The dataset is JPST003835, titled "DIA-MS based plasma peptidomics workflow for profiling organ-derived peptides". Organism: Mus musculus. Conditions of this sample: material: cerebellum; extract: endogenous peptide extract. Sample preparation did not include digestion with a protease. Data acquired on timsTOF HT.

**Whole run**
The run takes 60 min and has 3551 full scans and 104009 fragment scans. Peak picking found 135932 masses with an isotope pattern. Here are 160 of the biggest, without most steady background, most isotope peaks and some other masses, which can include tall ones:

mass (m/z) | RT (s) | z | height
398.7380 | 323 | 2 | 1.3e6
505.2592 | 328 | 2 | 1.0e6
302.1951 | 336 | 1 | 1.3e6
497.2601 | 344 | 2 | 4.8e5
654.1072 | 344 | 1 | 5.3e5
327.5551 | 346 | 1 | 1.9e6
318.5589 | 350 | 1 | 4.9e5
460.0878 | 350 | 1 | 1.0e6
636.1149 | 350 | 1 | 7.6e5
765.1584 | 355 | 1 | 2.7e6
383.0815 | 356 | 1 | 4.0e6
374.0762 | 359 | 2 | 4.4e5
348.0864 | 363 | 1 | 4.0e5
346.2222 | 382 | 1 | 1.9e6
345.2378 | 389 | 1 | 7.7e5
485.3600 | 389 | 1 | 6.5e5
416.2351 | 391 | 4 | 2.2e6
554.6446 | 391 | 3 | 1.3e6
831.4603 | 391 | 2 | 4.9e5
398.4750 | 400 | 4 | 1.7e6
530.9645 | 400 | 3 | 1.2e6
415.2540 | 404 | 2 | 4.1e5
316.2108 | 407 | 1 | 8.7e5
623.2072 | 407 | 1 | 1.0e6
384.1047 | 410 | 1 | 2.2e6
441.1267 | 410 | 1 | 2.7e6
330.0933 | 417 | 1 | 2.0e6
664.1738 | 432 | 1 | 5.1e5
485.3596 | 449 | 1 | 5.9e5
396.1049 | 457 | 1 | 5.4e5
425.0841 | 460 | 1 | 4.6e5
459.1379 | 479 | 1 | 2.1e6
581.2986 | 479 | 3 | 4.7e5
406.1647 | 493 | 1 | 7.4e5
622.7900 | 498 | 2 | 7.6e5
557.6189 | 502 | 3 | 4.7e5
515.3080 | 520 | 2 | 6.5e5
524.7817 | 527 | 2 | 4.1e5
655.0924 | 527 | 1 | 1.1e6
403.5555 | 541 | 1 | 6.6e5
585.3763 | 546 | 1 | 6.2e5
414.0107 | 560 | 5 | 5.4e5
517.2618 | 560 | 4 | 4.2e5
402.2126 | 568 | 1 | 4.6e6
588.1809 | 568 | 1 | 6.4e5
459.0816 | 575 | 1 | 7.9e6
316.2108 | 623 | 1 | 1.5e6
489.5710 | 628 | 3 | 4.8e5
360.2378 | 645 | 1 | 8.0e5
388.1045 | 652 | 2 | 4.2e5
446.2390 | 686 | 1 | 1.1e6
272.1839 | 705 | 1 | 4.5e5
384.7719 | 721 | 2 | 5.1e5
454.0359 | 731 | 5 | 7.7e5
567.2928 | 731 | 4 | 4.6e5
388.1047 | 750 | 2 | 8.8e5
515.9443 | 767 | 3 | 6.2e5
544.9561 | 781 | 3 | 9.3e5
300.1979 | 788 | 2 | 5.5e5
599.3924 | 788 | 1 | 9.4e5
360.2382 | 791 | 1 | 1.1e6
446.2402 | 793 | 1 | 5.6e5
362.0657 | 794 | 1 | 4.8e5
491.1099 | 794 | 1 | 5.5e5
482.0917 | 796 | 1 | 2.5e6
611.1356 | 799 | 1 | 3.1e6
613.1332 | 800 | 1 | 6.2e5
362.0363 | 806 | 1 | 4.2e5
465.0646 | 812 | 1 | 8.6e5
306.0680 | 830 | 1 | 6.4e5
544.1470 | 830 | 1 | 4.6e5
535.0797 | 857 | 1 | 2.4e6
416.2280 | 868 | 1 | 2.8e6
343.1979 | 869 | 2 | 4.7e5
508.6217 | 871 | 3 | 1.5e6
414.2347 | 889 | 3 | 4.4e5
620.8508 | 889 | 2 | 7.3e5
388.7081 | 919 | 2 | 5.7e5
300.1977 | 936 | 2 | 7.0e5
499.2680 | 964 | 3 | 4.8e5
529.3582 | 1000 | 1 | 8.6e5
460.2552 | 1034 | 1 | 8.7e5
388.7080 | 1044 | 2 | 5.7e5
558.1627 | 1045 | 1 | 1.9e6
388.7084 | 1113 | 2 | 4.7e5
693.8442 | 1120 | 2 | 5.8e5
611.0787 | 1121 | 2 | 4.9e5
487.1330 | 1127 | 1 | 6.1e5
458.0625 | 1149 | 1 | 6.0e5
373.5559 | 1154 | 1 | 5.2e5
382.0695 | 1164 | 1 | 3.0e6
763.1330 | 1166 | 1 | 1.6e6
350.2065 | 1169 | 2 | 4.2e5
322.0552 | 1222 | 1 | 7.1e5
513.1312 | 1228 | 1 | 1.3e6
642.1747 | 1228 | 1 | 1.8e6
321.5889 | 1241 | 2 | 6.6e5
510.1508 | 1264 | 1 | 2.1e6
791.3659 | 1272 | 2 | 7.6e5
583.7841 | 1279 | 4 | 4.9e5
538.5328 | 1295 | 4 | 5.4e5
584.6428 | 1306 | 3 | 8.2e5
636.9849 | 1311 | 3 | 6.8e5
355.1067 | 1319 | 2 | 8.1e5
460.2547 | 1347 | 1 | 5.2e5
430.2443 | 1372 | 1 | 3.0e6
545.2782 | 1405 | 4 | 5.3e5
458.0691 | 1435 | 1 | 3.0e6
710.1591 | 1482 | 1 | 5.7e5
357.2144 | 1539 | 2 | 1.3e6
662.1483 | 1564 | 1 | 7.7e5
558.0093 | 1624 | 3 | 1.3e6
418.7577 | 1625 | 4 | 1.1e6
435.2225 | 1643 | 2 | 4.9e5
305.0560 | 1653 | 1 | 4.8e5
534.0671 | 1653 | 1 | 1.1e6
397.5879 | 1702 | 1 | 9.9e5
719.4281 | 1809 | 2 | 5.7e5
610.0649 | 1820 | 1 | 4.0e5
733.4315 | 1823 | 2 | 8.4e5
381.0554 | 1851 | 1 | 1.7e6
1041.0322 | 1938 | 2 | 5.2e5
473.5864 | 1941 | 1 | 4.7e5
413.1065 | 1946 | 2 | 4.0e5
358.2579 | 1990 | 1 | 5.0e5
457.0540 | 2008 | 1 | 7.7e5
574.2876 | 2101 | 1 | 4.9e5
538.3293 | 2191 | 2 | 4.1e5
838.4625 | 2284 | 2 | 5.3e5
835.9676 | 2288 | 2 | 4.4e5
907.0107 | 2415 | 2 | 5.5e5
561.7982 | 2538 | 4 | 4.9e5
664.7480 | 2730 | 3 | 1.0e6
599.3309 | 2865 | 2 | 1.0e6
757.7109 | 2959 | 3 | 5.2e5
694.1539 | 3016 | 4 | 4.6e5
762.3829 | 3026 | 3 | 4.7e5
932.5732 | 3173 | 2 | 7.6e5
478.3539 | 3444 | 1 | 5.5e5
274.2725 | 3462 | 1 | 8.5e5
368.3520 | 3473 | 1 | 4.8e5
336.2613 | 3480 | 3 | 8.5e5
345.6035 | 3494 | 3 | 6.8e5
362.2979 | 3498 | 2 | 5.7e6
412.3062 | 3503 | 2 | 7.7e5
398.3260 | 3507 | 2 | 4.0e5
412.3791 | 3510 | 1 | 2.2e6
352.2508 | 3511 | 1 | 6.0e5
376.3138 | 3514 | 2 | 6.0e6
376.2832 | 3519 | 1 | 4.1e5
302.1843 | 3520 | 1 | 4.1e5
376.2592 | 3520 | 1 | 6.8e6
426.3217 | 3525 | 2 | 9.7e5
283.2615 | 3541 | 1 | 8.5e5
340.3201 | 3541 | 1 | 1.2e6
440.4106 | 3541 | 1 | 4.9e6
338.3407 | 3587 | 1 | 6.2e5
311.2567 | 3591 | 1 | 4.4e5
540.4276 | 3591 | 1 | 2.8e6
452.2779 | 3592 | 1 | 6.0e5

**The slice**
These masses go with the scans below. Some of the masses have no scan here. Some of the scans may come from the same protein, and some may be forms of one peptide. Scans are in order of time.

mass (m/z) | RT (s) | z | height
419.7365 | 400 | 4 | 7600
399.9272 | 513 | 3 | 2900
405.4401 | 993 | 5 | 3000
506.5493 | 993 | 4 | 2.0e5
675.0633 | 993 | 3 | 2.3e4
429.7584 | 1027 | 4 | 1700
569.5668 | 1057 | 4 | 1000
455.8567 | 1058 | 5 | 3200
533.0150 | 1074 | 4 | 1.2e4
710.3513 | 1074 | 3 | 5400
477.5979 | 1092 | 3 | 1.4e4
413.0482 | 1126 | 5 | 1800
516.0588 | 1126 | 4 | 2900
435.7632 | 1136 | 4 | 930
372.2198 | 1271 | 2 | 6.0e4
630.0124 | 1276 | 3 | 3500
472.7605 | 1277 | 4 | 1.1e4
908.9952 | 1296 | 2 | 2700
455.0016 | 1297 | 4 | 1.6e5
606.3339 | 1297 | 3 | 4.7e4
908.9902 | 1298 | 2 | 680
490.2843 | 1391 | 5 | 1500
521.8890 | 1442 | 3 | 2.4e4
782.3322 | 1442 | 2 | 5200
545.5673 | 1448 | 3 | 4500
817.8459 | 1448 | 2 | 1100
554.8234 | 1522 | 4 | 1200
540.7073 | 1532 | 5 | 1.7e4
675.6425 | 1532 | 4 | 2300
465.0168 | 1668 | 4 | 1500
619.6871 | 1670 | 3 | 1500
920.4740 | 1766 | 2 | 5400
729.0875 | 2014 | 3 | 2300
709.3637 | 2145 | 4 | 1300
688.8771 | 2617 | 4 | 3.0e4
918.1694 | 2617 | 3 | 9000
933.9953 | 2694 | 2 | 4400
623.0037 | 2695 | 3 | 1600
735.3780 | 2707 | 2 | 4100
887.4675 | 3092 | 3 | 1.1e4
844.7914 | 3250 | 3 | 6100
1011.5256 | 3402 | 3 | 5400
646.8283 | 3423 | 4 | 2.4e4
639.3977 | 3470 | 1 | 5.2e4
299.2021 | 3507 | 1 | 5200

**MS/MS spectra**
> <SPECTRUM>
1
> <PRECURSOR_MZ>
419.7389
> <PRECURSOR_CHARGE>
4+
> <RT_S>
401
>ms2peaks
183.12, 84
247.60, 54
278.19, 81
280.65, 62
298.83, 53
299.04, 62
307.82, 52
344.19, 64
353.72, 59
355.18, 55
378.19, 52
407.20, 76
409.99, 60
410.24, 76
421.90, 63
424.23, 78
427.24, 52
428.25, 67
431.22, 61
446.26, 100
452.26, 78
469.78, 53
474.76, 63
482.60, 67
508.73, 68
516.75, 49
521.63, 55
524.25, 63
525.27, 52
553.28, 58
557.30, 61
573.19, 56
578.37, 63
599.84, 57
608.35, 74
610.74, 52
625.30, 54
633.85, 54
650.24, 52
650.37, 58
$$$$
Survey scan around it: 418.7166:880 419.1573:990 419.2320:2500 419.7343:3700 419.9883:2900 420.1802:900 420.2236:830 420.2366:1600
Fragment matches: -
Putative IDs: no peptide assigned

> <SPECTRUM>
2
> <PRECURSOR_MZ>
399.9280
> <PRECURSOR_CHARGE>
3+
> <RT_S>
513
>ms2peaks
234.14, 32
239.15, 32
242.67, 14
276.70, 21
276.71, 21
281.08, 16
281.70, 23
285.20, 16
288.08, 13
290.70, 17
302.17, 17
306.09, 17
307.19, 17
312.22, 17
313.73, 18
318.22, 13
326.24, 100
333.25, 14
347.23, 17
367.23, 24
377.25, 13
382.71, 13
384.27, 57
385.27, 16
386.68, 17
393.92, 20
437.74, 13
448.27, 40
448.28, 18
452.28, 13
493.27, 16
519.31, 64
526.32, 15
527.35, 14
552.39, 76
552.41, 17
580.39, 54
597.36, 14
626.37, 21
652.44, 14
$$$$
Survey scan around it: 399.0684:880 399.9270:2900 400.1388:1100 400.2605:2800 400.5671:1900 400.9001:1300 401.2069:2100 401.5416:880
Fragment matches: 234.14: y2; 239.15: b2-NH3; 281.70: b5-H2O++; 290.70: b5++; 302.17: internal TIS; 347.23: y3; 367.23: b7-NH3++; 384.27: b3; 393.92: p-H2O+++; 448.27: y4; 519.31: y5; 552.39: a5; 580.39: b5
Putative IDs:
1) VRKPVVATISK, very high

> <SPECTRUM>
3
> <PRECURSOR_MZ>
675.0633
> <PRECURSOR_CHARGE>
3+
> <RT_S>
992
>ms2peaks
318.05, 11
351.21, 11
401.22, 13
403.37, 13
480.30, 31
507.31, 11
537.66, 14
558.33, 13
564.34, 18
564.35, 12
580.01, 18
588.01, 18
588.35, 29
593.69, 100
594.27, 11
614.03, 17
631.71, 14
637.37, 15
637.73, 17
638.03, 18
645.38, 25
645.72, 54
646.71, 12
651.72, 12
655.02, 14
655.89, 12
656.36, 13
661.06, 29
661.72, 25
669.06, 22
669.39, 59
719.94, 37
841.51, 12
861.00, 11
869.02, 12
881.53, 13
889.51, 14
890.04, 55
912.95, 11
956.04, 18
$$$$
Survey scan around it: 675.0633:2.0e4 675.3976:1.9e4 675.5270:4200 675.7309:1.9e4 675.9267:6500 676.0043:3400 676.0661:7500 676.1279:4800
Fragment matches: 351.21: y6++; 507.31: y8++; 593.69: y15+++; 637.37: y16+++; 669.06: p-H2O+++; 669.39: p-NH3+++; 719.94: y12++; 841.51: y14++; 889.51: b15++; 890.04: y15++
Putative IDs:
1) IMPKDIQLARRIRGERA, high

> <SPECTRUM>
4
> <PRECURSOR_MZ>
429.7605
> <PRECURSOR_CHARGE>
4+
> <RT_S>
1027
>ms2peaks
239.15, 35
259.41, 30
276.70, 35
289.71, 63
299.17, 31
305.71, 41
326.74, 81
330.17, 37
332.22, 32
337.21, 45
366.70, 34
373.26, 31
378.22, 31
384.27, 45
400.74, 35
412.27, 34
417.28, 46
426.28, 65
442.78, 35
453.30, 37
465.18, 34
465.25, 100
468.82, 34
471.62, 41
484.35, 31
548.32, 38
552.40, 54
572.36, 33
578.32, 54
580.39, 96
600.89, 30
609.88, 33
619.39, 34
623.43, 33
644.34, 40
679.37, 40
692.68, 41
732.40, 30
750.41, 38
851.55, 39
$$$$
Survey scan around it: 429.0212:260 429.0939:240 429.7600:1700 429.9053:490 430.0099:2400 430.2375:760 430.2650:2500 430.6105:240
Fragment matches: 239.15: b2-NH3; 384.27: b3; 417.28: b8-H2O++; 426.28: b8++; 552.40: a5; 580.39: b5; 609.88: b12-H2O++; 851.55: b8
Putative IDs:
1) VRKPVVATISKGGYLQ, low

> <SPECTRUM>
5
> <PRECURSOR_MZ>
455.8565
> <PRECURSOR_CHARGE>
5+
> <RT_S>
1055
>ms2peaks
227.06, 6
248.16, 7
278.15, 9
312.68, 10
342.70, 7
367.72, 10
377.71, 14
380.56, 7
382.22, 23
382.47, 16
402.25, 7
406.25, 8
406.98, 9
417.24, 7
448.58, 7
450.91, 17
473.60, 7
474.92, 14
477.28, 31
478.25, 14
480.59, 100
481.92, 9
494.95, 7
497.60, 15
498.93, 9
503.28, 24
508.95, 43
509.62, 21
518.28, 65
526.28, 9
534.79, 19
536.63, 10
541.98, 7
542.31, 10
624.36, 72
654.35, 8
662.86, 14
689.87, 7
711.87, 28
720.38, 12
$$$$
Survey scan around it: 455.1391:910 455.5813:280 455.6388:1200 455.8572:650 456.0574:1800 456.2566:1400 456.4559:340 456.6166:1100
Fragment matches: 278.15: y2; 312.68: y5++; 406.25: y3; 477.28: y4; 478.25: internal FAKM; 480.59: b12+++; 518.28: b13+++; 526.28: b8-NH3++; 534.79: b8++; 624.36: y5; 654.35: b11-NH3++; 662.86: b11++; 711.87: b12-NH3++; 720.38: b12++
Putative IDs:
1) (+42.01)-ARPRPREYKAGDLVFAKMK, high

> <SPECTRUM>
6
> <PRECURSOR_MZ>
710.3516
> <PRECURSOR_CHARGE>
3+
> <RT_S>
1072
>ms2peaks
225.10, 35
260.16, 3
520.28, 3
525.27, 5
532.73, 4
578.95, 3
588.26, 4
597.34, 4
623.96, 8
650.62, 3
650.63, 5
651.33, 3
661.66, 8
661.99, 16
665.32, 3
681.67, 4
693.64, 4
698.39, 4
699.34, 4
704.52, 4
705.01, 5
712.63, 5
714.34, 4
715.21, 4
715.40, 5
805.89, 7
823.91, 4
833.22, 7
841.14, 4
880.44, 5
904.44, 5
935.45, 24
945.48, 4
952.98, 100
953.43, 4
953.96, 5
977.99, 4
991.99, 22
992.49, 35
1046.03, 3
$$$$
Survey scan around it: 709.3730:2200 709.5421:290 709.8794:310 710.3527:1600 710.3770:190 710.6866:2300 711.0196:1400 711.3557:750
Fragment matches: 225.10: b2; 260.16: y2; 520.28: y4; 525.27: b9++; 904.44: y15++; 935.45: b16++; 952.98: y16++; 991.99: b17++; 992.49: b17++ iso1
Putative IDs:
1) SHPSYRHLADRMGTPYLQ, high

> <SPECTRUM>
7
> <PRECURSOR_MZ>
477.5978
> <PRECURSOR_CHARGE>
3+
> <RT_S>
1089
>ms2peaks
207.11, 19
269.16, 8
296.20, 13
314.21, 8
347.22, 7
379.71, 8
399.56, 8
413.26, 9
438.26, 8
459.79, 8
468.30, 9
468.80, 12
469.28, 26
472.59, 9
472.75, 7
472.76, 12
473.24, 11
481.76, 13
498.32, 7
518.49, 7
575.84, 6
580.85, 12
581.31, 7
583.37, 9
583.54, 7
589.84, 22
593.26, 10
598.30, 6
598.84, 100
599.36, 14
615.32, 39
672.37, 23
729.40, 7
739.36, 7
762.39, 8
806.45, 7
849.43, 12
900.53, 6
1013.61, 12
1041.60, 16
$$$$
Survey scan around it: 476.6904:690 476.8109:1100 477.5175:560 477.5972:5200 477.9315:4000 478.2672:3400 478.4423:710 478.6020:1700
Fragment matches: 207.11: a2; 269.16: y2; 296.20: internal ISL-H2O; 314.21: internal ISL; 347.22: y6-NH3++; 399.56: y10+++; 469.28: y4; 472.76: b8-H2O++; 473.24: b8-NH3++; 481.76: b8++; 589.84: y10-H2O++; 593.26: b5; 598.84: y10++; 672.37: y11++; 849.43: b7
Putative IDs:
1) SFSDRQKISLLH, very high

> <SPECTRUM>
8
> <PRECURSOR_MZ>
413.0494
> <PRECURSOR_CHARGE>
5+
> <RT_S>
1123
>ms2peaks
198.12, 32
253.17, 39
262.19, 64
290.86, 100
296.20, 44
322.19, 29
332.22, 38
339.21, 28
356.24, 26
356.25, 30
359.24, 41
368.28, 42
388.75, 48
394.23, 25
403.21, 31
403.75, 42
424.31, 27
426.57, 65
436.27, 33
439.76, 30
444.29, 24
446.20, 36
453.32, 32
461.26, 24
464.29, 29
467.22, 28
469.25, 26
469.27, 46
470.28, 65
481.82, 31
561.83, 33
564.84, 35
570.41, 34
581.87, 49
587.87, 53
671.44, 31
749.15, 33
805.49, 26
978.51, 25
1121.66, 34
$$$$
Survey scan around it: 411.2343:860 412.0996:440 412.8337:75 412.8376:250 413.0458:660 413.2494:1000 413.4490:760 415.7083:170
Fragment matches: 322.19: b3; 339.21: b6++; 359.24: y3; 388.75: b7++; 470.28: y4-NH3; 1121.66: b10
Putative IDs:
1) AIHAKRVTIMPKDIQLAR, high

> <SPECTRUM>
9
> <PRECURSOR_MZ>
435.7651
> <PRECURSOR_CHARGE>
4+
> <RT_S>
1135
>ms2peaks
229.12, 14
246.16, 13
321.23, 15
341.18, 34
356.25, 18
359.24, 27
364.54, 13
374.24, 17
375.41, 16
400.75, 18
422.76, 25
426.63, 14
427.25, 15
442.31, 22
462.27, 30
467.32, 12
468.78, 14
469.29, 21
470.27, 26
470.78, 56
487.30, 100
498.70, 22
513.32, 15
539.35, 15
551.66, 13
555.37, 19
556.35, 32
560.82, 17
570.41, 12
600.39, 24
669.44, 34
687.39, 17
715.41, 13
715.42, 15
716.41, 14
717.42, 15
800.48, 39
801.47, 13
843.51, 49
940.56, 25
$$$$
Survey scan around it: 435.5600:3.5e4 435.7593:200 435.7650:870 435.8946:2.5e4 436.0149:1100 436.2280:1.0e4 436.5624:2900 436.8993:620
Fragment matches: 246.16: y2; 359.24: y3; 400.75: b7++; 462.27: y12+++; 469.29: y4-H2O; 470.27: y4-NH3; 470.78: y8++; 487.30: y4; 513.32: b9++; 556.35: b5; 600.39: y5; 669.44: b6; 715.41: y6; 800.48: b7; 843.51: y7; 940.56: y8
Putative IDs:
1) AKRVTIMPKDIQLAR, very high

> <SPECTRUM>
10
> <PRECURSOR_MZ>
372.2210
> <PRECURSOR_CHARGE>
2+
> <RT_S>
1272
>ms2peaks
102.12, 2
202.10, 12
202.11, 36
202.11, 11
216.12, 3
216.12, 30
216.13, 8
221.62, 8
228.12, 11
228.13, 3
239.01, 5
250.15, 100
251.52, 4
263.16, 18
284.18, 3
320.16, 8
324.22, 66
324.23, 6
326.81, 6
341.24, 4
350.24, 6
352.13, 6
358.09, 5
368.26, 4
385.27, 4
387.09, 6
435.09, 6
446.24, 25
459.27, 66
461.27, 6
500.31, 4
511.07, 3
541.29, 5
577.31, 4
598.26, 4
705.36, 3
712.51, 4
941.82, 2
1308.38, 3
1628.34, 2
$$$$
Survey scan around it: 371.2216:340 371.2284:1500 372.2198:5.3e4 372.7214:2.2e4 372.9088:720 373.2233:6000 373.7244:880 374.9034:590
Fragment matches: -
Putative IDs: not identified

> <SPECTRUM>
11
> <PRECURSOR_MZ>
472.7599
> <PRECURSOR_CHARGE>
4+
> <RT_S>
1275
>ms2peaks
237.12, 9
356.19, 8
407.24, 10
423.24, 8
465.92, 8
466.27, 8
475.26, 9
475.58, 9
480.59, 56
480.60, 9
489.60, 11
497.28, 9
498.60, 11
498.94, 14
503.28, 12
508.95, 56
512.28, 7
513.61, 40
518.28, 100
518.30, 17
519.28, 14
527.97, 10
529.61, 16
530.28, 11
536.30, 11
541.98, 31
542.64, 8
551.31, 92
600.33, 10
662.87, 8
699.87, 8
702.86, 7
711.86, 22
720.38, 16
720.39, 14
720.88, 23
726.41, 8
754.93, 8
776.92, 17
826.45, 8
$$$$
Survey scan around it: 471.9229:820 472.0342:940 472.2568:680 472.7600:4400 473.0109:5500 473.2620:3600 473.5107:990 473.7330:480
Against scan 5, this peptide measures about 387.24 Da lighter. The peaks in common include that scan's b11++, b12++, b12+++ and b13+++. Moved by the same mass: that scan's y5 to 237.12 (y2 here).
Fragment matches: 237.12: y2; 423.24: b10+++; 480.59: b12+++; 518.28: b13+++; 551.31: b14+++; 600.33: b15+++; 662.87: b11++; 711.86: b12-NH3++; 720.38: b12++; 720.88: b12++ iso1; 776.92: b13++; 826.45: b14++
Putative IDs:
1) (+42.01)-ARPRPREYKAGDLVFA, high

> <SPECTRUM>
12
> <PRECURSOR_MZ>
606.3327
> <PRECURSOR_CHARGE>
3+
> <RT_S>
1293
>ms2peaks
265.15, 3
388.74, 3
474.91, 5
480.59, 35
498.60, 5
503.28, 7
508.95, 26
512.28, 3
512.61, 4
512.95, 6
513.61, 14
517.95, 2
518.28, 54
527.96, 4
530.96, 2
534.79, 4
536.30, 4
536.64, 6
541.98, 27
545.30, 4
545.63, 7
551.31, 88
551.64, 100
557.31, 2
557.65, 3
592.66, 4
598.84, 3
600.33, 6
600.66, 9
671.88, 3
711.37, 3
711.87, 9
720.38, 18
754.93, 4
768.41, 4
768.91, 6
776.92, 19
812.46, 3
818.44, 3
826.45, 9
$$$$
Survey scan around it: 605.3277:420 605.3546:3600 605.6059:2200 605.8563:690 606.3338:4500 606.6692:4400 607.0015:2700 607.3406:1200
Against scan 11, this peptide measures about 71.03 Da lighter. The peaks in common include scan 11's b12++, b13++ and b14++.
Fragment matches: 265.15: y2; 388.74: b6++; 534.79: b8++; 598.84: b9++; 600.33: p-H2O+++; 600.66: p-NH3+++; 711.37: b12-H2O++; 711.87: b12-NH3++; 720.38: b12++; 768.41: b13-NH3++; 768.91: b13-NH3++ iso1; 776.92: b13++; 826.45: b14++
Putative IDs:
1) (+42.01)-ARPRPREYKAGDLVF, high

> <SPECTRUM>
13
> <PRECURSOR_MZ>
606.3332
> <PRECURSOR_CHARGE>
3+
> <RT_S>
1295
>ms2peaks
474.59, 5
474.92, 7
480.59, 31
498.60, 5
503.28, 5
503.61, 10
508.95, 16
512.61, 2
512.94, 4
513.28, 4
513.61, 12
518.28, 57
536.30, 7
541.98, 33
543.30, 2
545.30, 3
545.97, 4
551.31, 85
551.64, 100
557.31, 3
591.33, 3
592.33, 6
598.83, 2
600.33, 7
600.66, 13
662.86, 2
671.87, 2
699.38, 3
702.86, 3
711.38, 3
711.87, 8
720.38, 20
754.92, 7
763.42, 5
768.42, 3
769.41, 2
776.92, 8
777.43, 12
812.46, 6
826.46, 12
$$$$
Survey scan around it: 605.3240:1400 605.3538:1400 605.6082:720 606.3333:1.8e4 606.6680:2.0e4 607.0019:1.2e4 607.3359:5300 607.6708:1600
The same precursor as scan 12 and at about the same time. Recurring here: scan 12's b9++, b12++, b13++ and b14++.
Fragment matches: 598.83: b9++; 600.33: p-H2O+++; 600.66: p-NH3+++; 662.86: b11++; 711.38: b12-H2O++; 711.87: b12-NH3++; 720.38: b12++; 768.42: b13-NH3++; 776.92: b13++; 777.43: b13++ iso1; 826.46: b14++
Putative IDs:
1) (+42.01)-ARPRPREYKAGDLVF, high

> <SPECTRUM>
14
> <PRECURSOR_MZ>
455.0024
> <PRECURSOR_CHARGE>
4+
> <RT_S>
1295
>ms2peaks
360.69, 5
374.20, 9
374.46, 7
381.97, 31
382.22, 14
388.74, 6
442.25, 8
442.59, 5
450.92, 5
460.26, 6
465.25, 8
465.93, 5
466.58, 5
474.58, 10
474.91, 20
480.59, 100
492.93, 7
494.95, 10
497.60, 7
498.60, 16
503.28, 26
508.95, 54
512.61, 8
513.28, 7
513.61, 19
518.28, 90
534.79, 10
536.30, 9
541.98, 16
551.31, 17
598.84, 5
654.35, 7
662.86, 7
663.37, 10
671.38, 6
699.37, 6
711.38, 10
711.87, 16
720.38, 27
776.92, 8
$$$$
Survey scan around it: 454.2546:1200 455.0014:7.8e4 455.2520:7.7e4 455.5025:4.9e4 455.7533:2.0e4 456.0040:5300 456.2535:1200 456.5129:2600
The same neutral mass as scan 13, in a different charge state and at about the same time. Recurring here: scan 13's b9++, b11++, b12++ and b13++.
Fragment matches: 388.74: b6++; 442.25: b11+++; 480.59: b12+++; 518.28: b13+++; 534.79: b8++; 551.31: b14+++; 598.84: b9++; 654.35: b11-NH3++; 662.86: b11++; 663.37: b11++ iso1; 711.38: b12-H2O++; 711.87: b12-NH3++; 720.38: b12++; 776.92: b13++
Putative IDs:
1) (+42.01)-ARPRPREYKAGDLVF, very high

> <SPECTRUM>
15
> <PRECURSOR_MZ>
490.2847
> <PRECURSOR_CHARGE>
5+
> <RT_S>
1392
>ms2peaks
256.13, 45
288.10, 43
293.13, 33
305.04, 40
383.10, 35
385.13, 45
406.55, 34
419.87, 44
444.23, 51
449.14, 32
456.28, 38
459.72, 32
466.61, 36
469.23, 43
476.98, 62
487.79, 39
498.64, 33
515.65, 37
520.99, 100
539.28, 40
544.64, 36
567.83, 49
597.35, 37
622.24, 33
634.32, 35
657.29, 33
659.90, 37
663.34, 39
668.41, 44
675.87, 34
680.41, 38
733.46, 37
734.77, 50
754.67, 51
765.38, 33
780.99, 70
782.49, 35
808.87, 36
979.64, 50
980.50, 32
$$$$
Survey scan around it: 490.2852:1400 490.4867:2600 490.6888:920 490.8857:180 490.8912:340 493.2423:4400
Fragment matches: 256.13: b3-H2O; 520.99: y13+++; 657.29: b7-H2O; 659.90: y11-NH3++; 668.41: y11++; 780.99: y13++; 979.64: y8
Putative IDs:
1) SSVSNEALVPKQDLPQIKRPLK, low

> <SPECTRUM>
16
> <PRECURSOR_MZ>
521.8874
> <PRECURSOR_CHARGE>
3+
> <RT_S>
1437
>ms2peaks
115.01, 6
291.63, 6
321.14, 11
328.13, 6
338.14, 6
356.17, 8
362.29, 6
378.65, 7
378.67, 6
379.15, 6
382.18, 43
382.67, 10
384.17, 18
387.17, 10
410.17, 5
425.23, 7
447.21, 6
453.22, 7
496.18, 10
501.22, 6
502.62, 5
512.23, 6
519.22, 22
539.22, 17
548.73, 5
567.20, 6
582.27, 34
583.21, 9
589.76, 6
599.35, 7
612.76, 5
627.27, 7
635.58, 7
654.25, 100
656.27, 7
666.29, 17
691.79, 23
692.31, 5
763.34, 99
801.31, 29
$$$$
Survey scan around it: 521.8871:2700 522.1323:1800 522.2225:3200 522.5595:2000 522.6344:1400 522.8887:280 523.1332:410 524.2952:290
Fragment matches: 356.17: internal FHA; 382.18: y6++; 410.17: b4; 453.22: internal PFHA; 496.18: internal HNED; 501.22: y4-H2O; 519.22: y4; 539.22: b5; 582.27: internal PFHAE; 627.27: b11++; 654.25: b6; 666.29: y5; 691.79: b12++; 763.34: y6; 801.31: b7
Putative IDs:
1) ASHNEDFPFHAEY, very high

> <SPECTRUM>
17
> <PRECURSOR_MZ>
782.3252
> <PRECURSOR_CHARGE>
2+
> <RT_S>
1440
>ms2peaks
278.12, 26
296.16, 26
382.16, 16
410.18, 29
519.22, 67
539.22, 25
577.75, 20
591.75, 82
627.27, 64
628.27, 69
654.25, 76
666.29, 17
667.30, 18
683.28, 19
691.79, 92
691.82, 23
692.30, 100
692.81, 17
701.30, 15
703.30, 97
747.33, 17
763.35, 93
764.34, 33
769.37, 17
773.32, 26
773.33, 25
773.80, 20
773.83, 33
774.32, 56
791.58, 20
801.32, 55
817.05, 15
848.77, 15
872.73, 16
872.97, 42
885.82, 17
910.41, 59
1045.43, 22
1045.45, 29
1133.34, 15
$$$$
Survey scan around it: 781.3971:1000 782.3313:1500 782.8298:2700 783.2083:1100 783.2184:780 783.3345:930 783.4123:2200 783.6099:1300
Same neutral mass as scan 16, at another charge and at about the same time. Shared peaks include scan 16's b5, b6, b7, b11++, b12++, y4, y5 and y6.
Fragment matches: 278.12: b3-H2O; 382.16: y3; 410.18: b4; 519.22: y4; 539.22: b5; 577.75: y9++; 591.75: b10++; 627.27: b11++; 654.25: b6; 666.29: y5; 683.28: b12-NH3++; 691.79: b12++; 692.30: b12++ iso1; 703.30: y11++; 763.35: y6; 773.32: p-H2O++; 773.80: p-NH3++; 801.32: b7; 910.41: y7; 1045.43: b9
Putative IDs:
1) ASHNEDFPFHAEY, very high

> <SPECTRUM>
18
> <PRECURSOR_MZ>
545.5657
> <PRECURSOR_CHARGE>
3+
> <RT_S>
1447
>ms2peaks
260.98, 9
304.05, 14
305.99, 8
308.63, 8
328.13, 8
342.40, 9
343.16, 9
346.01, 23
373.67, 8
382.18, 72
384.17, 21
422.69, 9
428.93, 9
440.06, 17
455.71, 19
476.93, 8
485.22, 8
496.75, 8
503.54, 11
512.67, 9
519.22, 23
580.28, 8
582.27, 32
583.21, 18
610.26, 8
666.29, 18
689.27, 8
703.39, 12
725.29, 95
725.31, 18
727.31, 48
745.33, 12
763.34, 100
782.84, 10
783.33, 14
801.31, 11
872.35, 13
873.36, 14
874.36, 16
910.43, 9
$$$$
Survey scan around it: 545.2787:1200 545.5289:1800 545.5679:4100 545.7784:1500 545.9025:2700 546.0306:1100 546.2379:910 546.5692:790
Relative to scan 16, this peptide measures about 71.03 Da heavier. Recurring here: scan 16's y4, y5, y6 and y6++. Shifted by that mass, divided by the ion's charge: scan 16's b5 to 610.26 (b6 here), b6 to 725.29 (b7 here), b7 to 872.35 (b8 here), b12++ to 727.31 (b13++ here).
Fragment matches: 382.18: y6++; 455.71: y7++; 519.22: y4; 582.27: internal PFHAE; 610.26: b6; 666.29: y5; 725.29: b7; 727.31: b13++; 745.33: y6-H2O; 763.34: y6; 872.35: b8; 873.36: b8 iso1
Putative IDs:
1) AASHNEDFPFHAEY, high

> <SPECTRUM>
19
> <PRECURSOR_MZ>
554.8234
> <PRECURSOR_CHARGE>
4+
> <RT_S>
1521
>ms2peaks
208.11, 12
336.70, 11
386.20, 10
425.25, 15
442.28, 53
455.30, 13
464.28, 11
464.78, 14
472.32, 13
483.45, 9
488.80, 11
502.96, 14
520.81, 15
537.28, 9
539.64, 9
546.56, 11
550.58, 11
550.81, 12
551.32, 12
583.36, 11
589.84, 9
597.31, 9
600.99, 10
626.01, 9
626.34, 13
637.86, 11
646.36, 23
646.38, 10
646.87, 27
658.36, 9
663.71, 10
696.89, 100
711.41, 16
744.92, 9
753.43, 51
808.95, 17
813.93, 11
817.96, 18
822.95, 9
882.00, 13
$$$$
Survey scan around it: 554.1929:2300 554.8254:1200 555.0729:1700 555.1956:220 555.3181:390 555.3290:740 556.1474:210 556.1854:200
Fragment matches: 425.25: y4-NH3; 442.28: y4; 455.30: b4; 464.28: y8++; 520.81: y9++; 583.36: b5; 626.01: y16+++; 626.34: y16+++ iso1; 637.86: y11-NH3++; 646.36: y11++; 646.87: y11++ iso1; 696.89: y12++; 711.41: b6; 744.92: y13-NH3++; 753.43: y13++; 808.95: y14-NH3++; 822.95: b14-NH3++
Putative IDs:
1) KVLNQQLTNHIRDTLPGLR, very high

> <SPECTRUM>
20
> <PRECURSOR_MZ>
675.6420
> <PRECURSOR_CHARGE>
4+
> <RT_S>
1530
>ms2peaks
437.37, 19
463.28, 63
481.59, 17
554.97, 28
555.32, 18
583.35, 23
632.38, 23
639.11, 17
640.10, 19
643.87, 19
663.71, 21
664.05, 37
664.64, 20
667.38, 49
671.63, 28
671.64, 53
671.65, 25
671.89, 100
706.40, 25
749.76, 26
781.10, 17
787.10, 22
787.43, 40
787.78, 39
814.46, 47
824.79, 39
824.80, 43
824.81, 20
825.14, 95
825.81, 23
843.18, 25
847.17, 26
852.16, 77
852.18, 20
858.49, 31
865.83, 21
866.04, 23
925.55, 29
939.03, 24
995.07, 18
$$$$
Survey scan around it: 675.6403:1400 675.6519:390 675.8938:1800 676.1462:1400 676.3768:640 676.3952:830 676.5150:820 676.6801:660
Compared with scan 19, this peptide measures about 483.27 Da heavier. Shared peaks include scan 19's b5. Moved by the same mass, divided by the ion's charge: that scan's y13++ to 995.07 (y17++ here), y16+++ to 787.10 (y20+++ here).
Fragment matches: 463.28: b8++; 583.35: b5; 663.71: y17+++; 664.05: y17+++ iso1; 706.40: y18+++; 787.10: y20+++; 787.43: y20+++ iso1; 824.80: y21+++; 825.14: y21+++ iso1; 925.55: b8; 995.07: y17++
Putative IDs:
1) KVLNQQLTNHIRDTLPGLRNKLQ, low

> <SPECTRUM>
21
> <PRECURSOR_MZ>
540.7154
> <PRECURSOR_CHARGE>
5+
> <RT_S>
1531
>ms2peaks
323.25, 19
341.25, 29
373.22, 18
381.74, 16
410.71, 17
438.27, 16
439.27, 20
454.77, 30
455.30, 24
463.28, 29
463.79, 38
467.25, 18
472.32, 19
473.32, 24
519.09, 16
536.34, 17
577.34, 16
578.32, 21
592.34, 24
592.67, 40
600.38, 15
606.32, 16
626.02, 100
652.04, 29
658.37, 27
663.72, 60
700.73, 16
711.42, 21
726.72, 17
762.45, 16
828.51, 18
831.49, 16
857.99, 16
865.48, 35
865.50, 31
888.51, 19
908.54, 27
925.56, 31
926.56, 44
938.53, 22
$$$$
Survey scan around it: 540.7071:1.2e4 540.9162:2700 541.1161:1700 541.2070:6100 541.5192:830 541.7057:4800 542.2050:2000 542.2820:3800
Against scan 19, this peptide measures about 483.28 Da heavier. Recurring here: that scan's b4 and b6. Shifted by that mass, divided by the ion's charge: that scan's y9++ to 762.45 (y13++ here), y12++ to 938.53 (y16++ here).
Fragment matches: 323.25: b3-H2O; 341.25: b3; 438.27: b4-NH3; 454.77: b8-NH3++; 455.30: b4; 463.28: b8++; 592.34: b15+++; 592.67: b15+++ iso1; 626.02: y16+++; 663.72: y17+++; 711.42: b6; 762.45: y13++; 828.51: y7; 908.54: y8-NH3; 925.56: b8; 938.53: y16++
Putative IDs:
1) KVLNQQLTNHIRDTLPGLRNKLQ, high

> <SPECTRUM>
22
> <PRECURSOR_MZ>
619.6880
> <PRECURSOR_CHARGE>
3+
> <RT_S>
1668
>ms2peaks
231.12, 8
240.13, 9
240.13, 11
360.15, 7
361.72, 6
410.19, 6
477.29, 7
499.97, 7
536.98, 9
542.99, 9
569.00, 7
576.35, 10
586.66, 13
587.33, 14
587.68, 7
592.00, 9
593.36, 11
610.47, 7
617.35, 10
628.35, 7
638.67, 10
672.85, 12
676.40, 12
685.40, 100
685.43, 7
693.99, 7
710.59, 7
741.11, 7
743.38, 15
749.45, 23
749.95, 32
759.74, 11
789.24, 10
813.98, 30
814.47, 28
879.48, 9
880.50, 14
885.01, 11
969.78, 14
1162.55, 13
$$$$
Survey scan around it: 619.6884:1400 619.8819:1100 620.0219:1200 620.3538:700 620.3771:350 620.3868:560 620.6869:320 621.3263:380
Fragment matches: 231.12: b2; 360.15: b3; 586.66: y15+++; 593.36: y10++; 628.35: y11-NH3++; 676.40: y12-H2O++; 685.40: y12++; 749.45: y13++; 749.95: y13++ iso1; 813.98: y14++; 879.48: y15++
Putative IDs:
1) VMEKPSPLLVGREFVR, high

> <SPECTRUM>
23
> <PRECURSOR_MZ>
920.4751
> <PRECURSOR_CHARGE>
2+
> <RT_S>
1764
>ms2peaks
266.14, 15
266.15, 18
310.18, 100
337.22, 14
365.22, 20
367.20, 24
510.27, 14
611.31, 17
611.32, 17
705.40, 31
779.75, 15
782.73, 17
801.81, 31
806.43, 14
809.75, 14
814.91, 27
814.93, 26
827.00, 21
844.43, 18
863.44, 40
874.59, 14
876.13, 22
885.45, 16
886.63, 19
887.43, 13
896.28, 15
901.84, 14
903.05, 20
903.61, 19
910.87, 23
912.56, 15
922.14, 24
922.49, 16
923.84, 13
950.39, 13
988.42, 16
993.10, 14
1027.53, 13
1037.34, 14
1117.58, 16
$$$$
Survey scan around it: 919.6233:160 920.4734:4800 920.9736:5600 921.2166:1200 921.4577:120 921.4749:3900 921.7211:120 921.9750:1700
Fragment matches: 266.15: b3; 310.18: y3; 337.22: a4; 365.22: b4; 367.20: y4; 611.32: y6; 705.40: b7
Putative IDs:
1) APPVPSRPGASPDPFGPPP, high

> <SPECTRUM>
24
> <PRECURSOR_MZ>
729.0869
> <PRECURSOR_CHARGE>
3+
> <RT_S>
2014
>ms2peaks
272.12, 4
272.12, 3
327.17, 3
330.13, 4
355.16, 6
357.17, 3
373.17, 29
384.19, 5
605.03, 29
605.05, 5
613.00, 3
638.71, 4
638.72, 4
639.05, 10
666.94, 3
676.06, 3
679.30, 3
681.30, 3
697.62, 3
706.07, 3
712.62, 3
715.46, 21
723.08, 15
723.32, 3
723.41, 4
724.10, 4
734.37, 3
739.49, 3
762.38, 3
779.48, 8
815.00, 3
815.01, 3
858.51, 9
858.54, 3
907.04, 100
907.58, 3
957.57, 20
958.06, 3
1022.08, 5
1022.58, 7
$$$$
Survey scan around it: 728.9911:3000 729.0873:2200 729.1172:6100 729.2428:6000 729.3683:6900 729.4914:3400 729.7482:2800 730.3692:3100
Fragment matches: 272.12: b3; 355.16: b4-H2O; 373.17: b4; 384.19: internal PSAQ; 666.94: y11++; 715.46: y12++; 723.08: p-H2O+++; 723.41: p-NH3+++; 779.48: y13++; 815.00: y14++; 858.51: y15++; 907.04: y16++; 957.57: y17++; 1022.08: y18++; 1022.58: y18++ iso1
Putative IDs:
1) AAETPSAQPPQPLQRRVLLL, high

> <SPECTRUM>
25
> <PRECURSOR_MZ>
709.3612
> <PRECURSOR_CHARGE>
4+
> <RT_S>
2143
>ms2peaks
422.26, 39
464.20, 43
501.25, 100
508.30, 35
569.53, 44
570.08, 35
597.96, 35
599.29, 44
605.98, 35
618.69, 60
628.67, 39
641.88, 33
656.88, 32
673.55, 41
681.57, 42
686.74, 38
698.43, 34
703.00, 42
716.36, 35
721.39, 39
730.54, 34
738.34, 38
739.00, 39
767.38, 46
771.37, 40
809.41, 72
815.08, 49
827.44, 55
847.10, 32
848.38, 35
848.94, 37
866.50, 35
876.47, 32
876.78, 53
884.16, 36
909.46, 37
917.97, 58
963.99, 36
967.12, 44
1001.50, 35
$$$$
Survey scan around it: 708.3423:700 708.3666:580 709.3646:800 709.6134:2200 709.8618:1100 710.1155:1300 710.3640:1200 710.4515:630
Fragment matches: 422.26: b3; 501.25: b8++; 597.96: b15+++; 698.43: y6; 848.94: y15++; 1001.50: b8
Putative IDs:
1) HKRYVETSHLPEQEGTDENRKALP, low

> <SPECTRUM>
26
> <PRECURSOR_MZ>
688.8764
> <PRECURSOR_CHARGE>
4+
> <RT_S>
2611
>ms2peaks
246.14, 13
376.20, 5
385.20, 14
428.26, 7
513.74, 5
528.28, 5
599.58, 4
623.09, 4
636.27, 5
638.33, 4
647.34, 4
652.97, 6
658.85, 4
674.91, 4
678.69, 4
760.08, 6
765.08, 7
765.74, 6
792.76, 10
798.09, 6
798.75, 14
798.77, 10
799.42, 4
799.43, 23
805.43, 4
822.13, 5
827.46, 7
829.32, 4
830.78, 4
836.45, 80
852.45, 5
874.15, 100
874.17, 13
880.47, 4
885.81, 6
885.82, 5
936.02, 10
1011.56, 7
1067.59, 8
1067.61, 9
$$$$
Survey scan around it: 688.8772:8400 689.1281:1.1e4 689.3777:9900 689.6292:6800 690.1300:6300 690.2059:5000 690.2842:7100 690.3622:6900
Fragment matches: 246.14: y2; 385.20: b7++; 658.85: y10++; 765.08: b19+++; 798.75: b20+++; 836.45: b21+++; 874.15: b22+++; 936.02: y15++
Putative IDs:
1) VMEKPSPLLVGREFVRQYYTLLN, high

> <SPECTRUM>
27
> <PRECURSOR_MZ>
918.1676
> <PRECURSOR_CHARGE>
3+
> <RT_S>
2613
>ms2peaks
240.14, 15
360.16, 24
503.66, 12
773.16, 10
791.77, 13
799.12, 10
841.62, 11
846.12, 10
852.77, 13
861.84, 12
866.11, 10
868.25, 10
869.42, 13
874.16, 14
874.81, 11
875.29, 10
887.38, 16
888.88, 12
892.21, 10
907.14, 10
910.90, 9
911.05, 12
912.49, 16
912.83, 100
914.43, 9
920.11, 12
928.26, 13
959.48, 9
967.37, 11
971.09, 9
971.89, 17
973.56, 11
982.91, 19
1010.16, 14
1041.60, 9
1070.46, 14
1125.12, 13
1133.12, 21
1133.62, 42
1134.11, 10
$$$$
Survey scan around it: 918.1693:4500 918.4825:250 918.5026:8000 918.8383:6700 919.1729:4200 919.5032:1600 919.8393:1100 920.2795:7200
Fragment matches: 360.16: b3; 912.49: p-NH3+++; 1133.12: y19++; 1133.62: b11-H2O
Putative IDs:
1) VMEKPSPLLVGREFVRQYYTLLN, low

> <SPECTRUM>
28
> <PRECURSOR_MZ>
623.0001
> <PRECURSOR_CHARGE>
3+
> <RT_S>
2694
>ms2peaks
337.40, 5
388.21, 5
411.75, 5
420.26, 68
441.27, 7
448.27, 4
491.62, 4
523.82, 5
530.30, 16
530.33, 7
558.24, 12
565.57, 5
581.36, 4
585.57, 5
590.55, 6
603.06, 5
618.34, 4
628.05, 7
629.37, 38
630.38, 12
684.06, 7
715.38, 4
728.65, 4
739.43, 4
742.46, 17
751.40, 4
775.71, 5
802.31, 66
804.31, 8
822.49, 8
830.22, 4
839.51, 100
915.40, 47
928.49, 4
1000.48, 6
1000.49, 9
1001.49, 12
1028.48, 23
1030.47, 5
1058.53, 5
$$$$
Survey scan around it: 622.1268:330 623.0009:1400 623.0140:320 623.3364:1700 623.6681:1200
Fragment matches: 411.75: y7-NH3++; 420.26: y7++; 530.30: y4; 558.24: b5; 629.37: y5; 742.46: y6; 802.31: b7; 839.51: y7; 915.40: b8; 1000.49: a9; 1028.48: b9
Putative IDs:
1) (+42.01)-GNRGMEDLIPLVNRLQ, high

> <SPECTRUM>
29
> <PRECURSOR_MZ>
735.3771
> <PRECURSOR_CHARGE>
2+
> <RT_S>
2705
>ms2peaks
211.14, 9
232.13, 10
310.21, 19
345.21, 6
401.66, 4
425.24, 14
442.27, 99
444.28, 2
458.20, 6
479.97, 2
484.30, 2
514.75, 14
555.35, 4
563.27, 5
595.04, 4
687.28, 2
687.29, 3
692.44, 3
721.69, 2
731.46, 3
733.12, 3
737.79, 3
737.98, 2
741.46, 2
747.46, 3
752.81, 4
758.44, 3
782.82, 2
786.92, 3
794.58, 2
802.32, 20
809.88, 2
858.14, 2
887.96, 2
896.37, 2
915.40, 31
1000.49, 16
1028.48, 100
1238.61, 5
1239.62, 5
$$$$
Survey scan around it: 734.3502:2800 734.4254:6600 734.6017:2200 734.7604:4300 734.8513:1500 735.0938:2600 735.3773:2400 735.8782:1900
Relative to scan 28, this peptide measures about 397.24 Da lighter. Shared peaks include scan 28's b7, b8 and b9. Shifted by that mass: that scan's y6 to 345.21 (y3 here), y7 to 442.27 (y4 here).
Fragment matches: 232.13: y2; 310.21: internal PLV; 345.21: y3; 401.66: b7++; 425.24: y4-NH3; 442.27: y4; 458.20: b8++; 514.75: b9++; 555.35: y5; 563.27: b10++; 687.29: b6; 802.32: b7; 915.40: b8; 1000.49: a9; 1028.48: b9; 1238.61: b11; 1239.62: b11 iso1
Putative IDs:
1) (+42.01)-GNRGMEDLIPLVN, very high

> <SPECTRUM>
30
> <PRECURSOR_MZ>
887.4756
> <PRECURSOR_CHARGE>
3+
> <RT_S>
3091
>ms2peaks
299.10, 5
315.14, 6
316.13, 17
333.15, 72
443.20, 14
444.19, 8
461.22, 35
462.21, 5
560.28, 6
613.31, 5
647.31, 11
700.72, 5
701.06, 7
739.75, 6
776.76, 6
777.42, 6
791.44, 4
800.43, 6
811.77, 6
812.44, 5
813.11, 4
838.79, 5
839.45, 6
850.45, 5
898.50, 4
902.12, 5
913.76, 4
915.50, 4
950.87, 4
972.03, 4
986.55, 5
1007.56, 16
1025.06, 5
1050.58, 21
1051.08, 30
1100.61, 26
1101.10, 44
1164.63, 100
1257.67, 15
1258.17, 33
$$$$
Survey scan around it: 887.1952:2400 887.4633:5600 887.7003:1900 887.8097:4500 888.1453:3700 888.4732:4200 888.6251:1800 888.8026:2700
Fragment matches: 315.14: y2-H2O; 316.13: y2-NH3; 333.15: y2; 443.20: y3-H2O; 444.19: y3-NH3; 461.22: y3; 560.28: y4; 613.31: b6; 647.31: y5; 791.44: b14++; 915.50: b16++; 972.03: b17++; 1007.56: b18++; 1051.08: b19++; 1100.61: b20++; 1101.10: b20++ iso1; 1164.63: b21++; 1257.67: b22++; 1258.17: b22++ iso1
Putative IDs:
1) LDPTSVTLKPMEIRTFLASVQWQ, high

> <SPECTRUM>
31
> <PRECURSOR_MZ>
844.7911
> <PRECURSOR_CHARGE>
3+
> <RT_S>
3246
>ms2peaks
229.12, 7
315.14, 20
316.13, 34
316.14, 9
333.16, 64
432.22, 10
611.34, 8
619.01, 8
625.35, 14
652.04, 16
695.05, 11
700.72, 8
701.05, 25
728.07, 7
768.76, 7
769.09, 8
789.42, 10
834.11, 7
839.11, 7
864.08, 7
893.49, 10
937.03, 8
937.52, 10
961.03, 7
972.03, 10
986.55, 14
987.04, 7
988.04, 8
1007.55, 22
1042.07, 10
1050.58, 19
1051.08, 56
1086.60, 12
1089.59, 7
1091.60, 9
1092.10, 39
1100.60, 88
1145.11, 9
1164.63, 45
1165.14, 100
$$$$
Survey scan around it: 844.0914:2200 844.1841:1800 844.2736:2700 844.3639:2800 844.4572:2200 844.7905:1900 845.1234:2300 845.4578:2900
Against scan 30, this peptide measures about 128.05 Da lighter. The peaks in common include scan 30's b17++, b18++, b19++, b20++ and b21++. Moved by the same mass: that scan's y3 to 333.16 (y2 here), y4 to 432.22 (y3 here).
Fragment matches: 229.12: b2; 315.14: y2-H2O; 316.13: y2-NH3; 333.16: y2; 432.22: y3; 789.42: y13++; 839.11: p-NH3+++; 937.52: b9-H2O; 972.03: b17++; 1007.55: b18++; 1042.07: b19-H2O++; 1051.08: b19++; 1089.59: y9-H2O; 1091.60: b20-H2O++; 1092.10: b20-NH3++; 1100.60: b20++; 1164.63: b21++; 1165.14: b21++ iso1
Putative IDs:
1) LDPTSVTLKPMEIRTFLASVQW, high

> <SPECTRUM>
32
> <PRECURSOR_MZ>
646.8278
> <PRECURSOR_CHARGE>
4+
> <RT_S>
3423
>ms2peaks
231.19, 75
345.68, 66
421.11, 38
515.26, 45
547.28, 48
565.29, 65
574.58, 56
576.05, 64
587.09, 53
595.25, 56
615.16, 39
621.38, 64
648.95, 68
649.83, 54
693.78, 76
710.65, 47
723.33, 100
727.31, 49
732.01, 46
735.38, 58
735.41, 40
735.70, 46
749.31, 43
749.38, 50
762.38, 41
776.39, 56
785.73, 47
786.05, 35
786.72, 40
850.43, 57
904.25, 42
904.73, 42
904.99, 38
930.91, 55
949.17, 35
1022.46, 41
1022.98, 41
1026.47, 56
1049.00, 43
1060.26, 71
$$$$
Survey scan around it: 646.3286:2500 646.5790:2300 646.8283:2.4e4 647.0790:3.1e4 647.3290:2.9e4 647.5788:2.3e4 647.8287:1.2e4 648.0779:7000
Fragment matches: -
Putative IDs: unassigned

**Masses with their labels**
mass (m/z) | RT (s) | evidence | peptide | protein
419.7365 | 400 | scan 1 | no label | -
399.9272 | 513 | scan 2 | VRKPVVATISK | Slc7a11
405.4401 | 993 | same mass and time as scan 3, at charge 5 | IMPKDIQLARRIRGERA | H3-3a (or a close relative)
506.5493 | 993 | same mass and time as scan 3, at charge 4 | IMPKDIQLARRIRGERA | H3-3a (or a close relative)
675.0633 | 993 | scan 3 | IMPKDIQLARRIRGERA | H3-3a (or a close relative)
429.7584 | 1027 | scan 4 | VRKPVVATISKGGYLQ (uncertain) | Slc7a11, if the peptide is right
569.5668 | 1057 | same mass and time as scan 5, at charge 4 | (+42.01)-ARPRPREYKAGDLVFAKMK | Hdgfl3
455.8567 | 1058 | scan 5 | (+42.01)-ARPRPREYKAGDLVFAKMK | Hdgfl3
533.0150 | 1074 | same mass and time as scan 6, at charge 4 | SHPSYRHLADRMGTPYLQ | Dnm1
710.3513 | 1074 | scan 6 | SHPSYRHLADRMGTPYLQ | Dnm1
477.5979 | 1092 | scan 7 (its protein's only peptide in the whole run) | SFSDRQKISLLH | Alg2 (rests on one peptide)
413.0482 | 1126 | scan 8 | AIHAKRVTIMPKDIQLAR | H3-3a (or a close relative)
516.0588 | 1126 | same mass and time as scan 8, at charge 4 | AIHAKRVTIMPKDIQLAR | H3-3a (or a close relative)
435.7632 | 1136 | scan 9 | AKRVTIMPKDIQLAR | H3-3a (or a close relative)
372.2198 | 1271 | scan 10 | no label | -
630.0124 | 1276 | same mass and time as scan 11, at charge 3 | (+42.01)-ARPRPREYKAGDLVFA | Hdgfl3
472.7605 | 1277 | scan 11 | (+42.01)-ARPRPREYKAGDLVFA | Hdgfl3
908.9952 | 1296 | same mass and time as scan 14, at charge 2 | (+42.01)-ARPRPREYKAGDLVF | Hdgfl3
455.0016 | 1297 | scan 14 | (+42.01)-ARPRPREYKAGDLVF | Hdgfl3
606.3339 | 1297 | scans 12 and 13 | (+42.01)-ARPRPREYKAGDLVF | Hdgfl3
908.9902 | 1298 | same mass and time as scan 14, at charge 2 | (+42.01)-ARPRPREYKAGDLVF | Hdgfl3
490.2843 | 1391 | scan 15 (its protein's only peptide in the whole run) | SSVSNEALVPKQDLPQIKRPLK (uncertain) | Rmnd1, if the peptide is right (rests on one peptide)
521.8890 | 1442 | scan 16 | ASHNEDFPFHAEY | Akr1b10
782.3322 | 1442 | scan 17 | ASHNEDFPFHAEY | Akr1b10
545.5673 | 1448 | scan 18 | AASHNEDFPFHAEY | Akr1b10
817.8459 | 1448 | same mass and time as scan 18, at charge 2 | AASHNEDFPFHAEY | Akr1b10
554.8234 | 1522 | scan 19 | KVLNQQLTNHIRDTLPGLR | Dnm1
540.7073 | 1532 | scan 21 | KVLNQQLTNHIRDTLPGLRNKLQ | Dnm1
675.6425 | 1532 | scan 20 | KVLNQQLTNHIRDTLPGLRNKLQ (uncertain) | Dnm1, if the peptide is right
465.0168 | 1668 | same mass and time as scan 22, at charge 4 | VMEKPSPLLVGREFVR | G3bp1 (or a close relative)
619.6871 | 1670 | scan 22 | VMEKPSPLLVGREFVR | G3bp1 (or a close relative)
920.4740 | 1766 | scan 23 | APPVPSRPGASPDPFGPPP | Dnm1
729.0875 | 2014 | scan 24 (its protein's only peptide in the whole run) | AAETPSAQPPQPLQRRVLLL | Wnk2 (rests on one peptide)
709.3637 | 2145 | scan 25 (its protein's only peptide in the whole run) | HKRYVETSHLPEQEGTDENRKALP (uncertain) | Igsf6, if the peptide is right (rests on one peptide)
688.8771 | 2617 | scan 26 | VMEKPSPLLVGREFVRQYYTLLN | G3bp1 (or a close relative)
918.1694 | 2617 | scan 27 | VMEKPSPLLVGREFVRQYYTLLN (uncertain) | G3bp1 (or a close relative), if the peptide is right
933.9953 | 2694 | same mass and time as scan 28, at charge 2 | (+42.01)-GNRGMEDLIPLVNRLQ | Dnm1
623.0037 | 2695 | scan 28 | (+42.01)-GNRGMEDLIPLVNRLQ | Dnm1
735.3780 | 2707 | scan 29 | (+42.01)-GNRGMEDLIPLVN | Dnm1
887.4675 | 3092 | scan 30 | LDPTSVTLKPMEIRTFLASVQWQ | Man2b1
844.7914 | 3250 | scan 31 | LDPTSVTLKPMEIRTFLASVQW | Man2b1
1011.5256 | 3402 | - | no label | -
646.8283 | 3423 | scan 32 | no label | -
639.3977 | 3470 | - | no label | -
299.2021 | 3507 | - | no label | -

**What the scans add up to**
- Scans 3, 8 and 9: 3 peptides of Histone H3.3 (H3-3a, P84244). These scans cover residues 112-136 of its 136 residues. Each could also come from a close relative.
- Scans 5, 11, 12, 13 and 14: 3 peptides of Hepatoma-derived growth factor-related protein 3 (Hdgfl3, Q9JMG7). These scans cover residues 2-20 of its 202 residues.
- Scans 6, 19, 21, 23, 28 and 29: 6 peptides of Dynamin-1 (Dnm1, P39053). These scans cover residues 2-17, 261-301 and 812-830 of its 867 residues. Scan 20 may belong here too.
- Scans 16, 17 and 18: 2 peptides of aldose reductase (Akr1b10, Q8BIV6). These scans cover residues 303-316 of its 316 residues.
- Scans 22 and 26: 2 peptides of Ras GTPase-activating protein-binding protein 1 (G3bp1, P97855). These scans cover residues 2-24 of its 465 residues. Each could also come from a close relative. Scan 27 may belong here too.
- Scans 30 and 31: 2 peptides of Lysosomal alpha-mannosidase (Man2b1, O09159). These scans cover residues 986-1008 of its 1013 residues.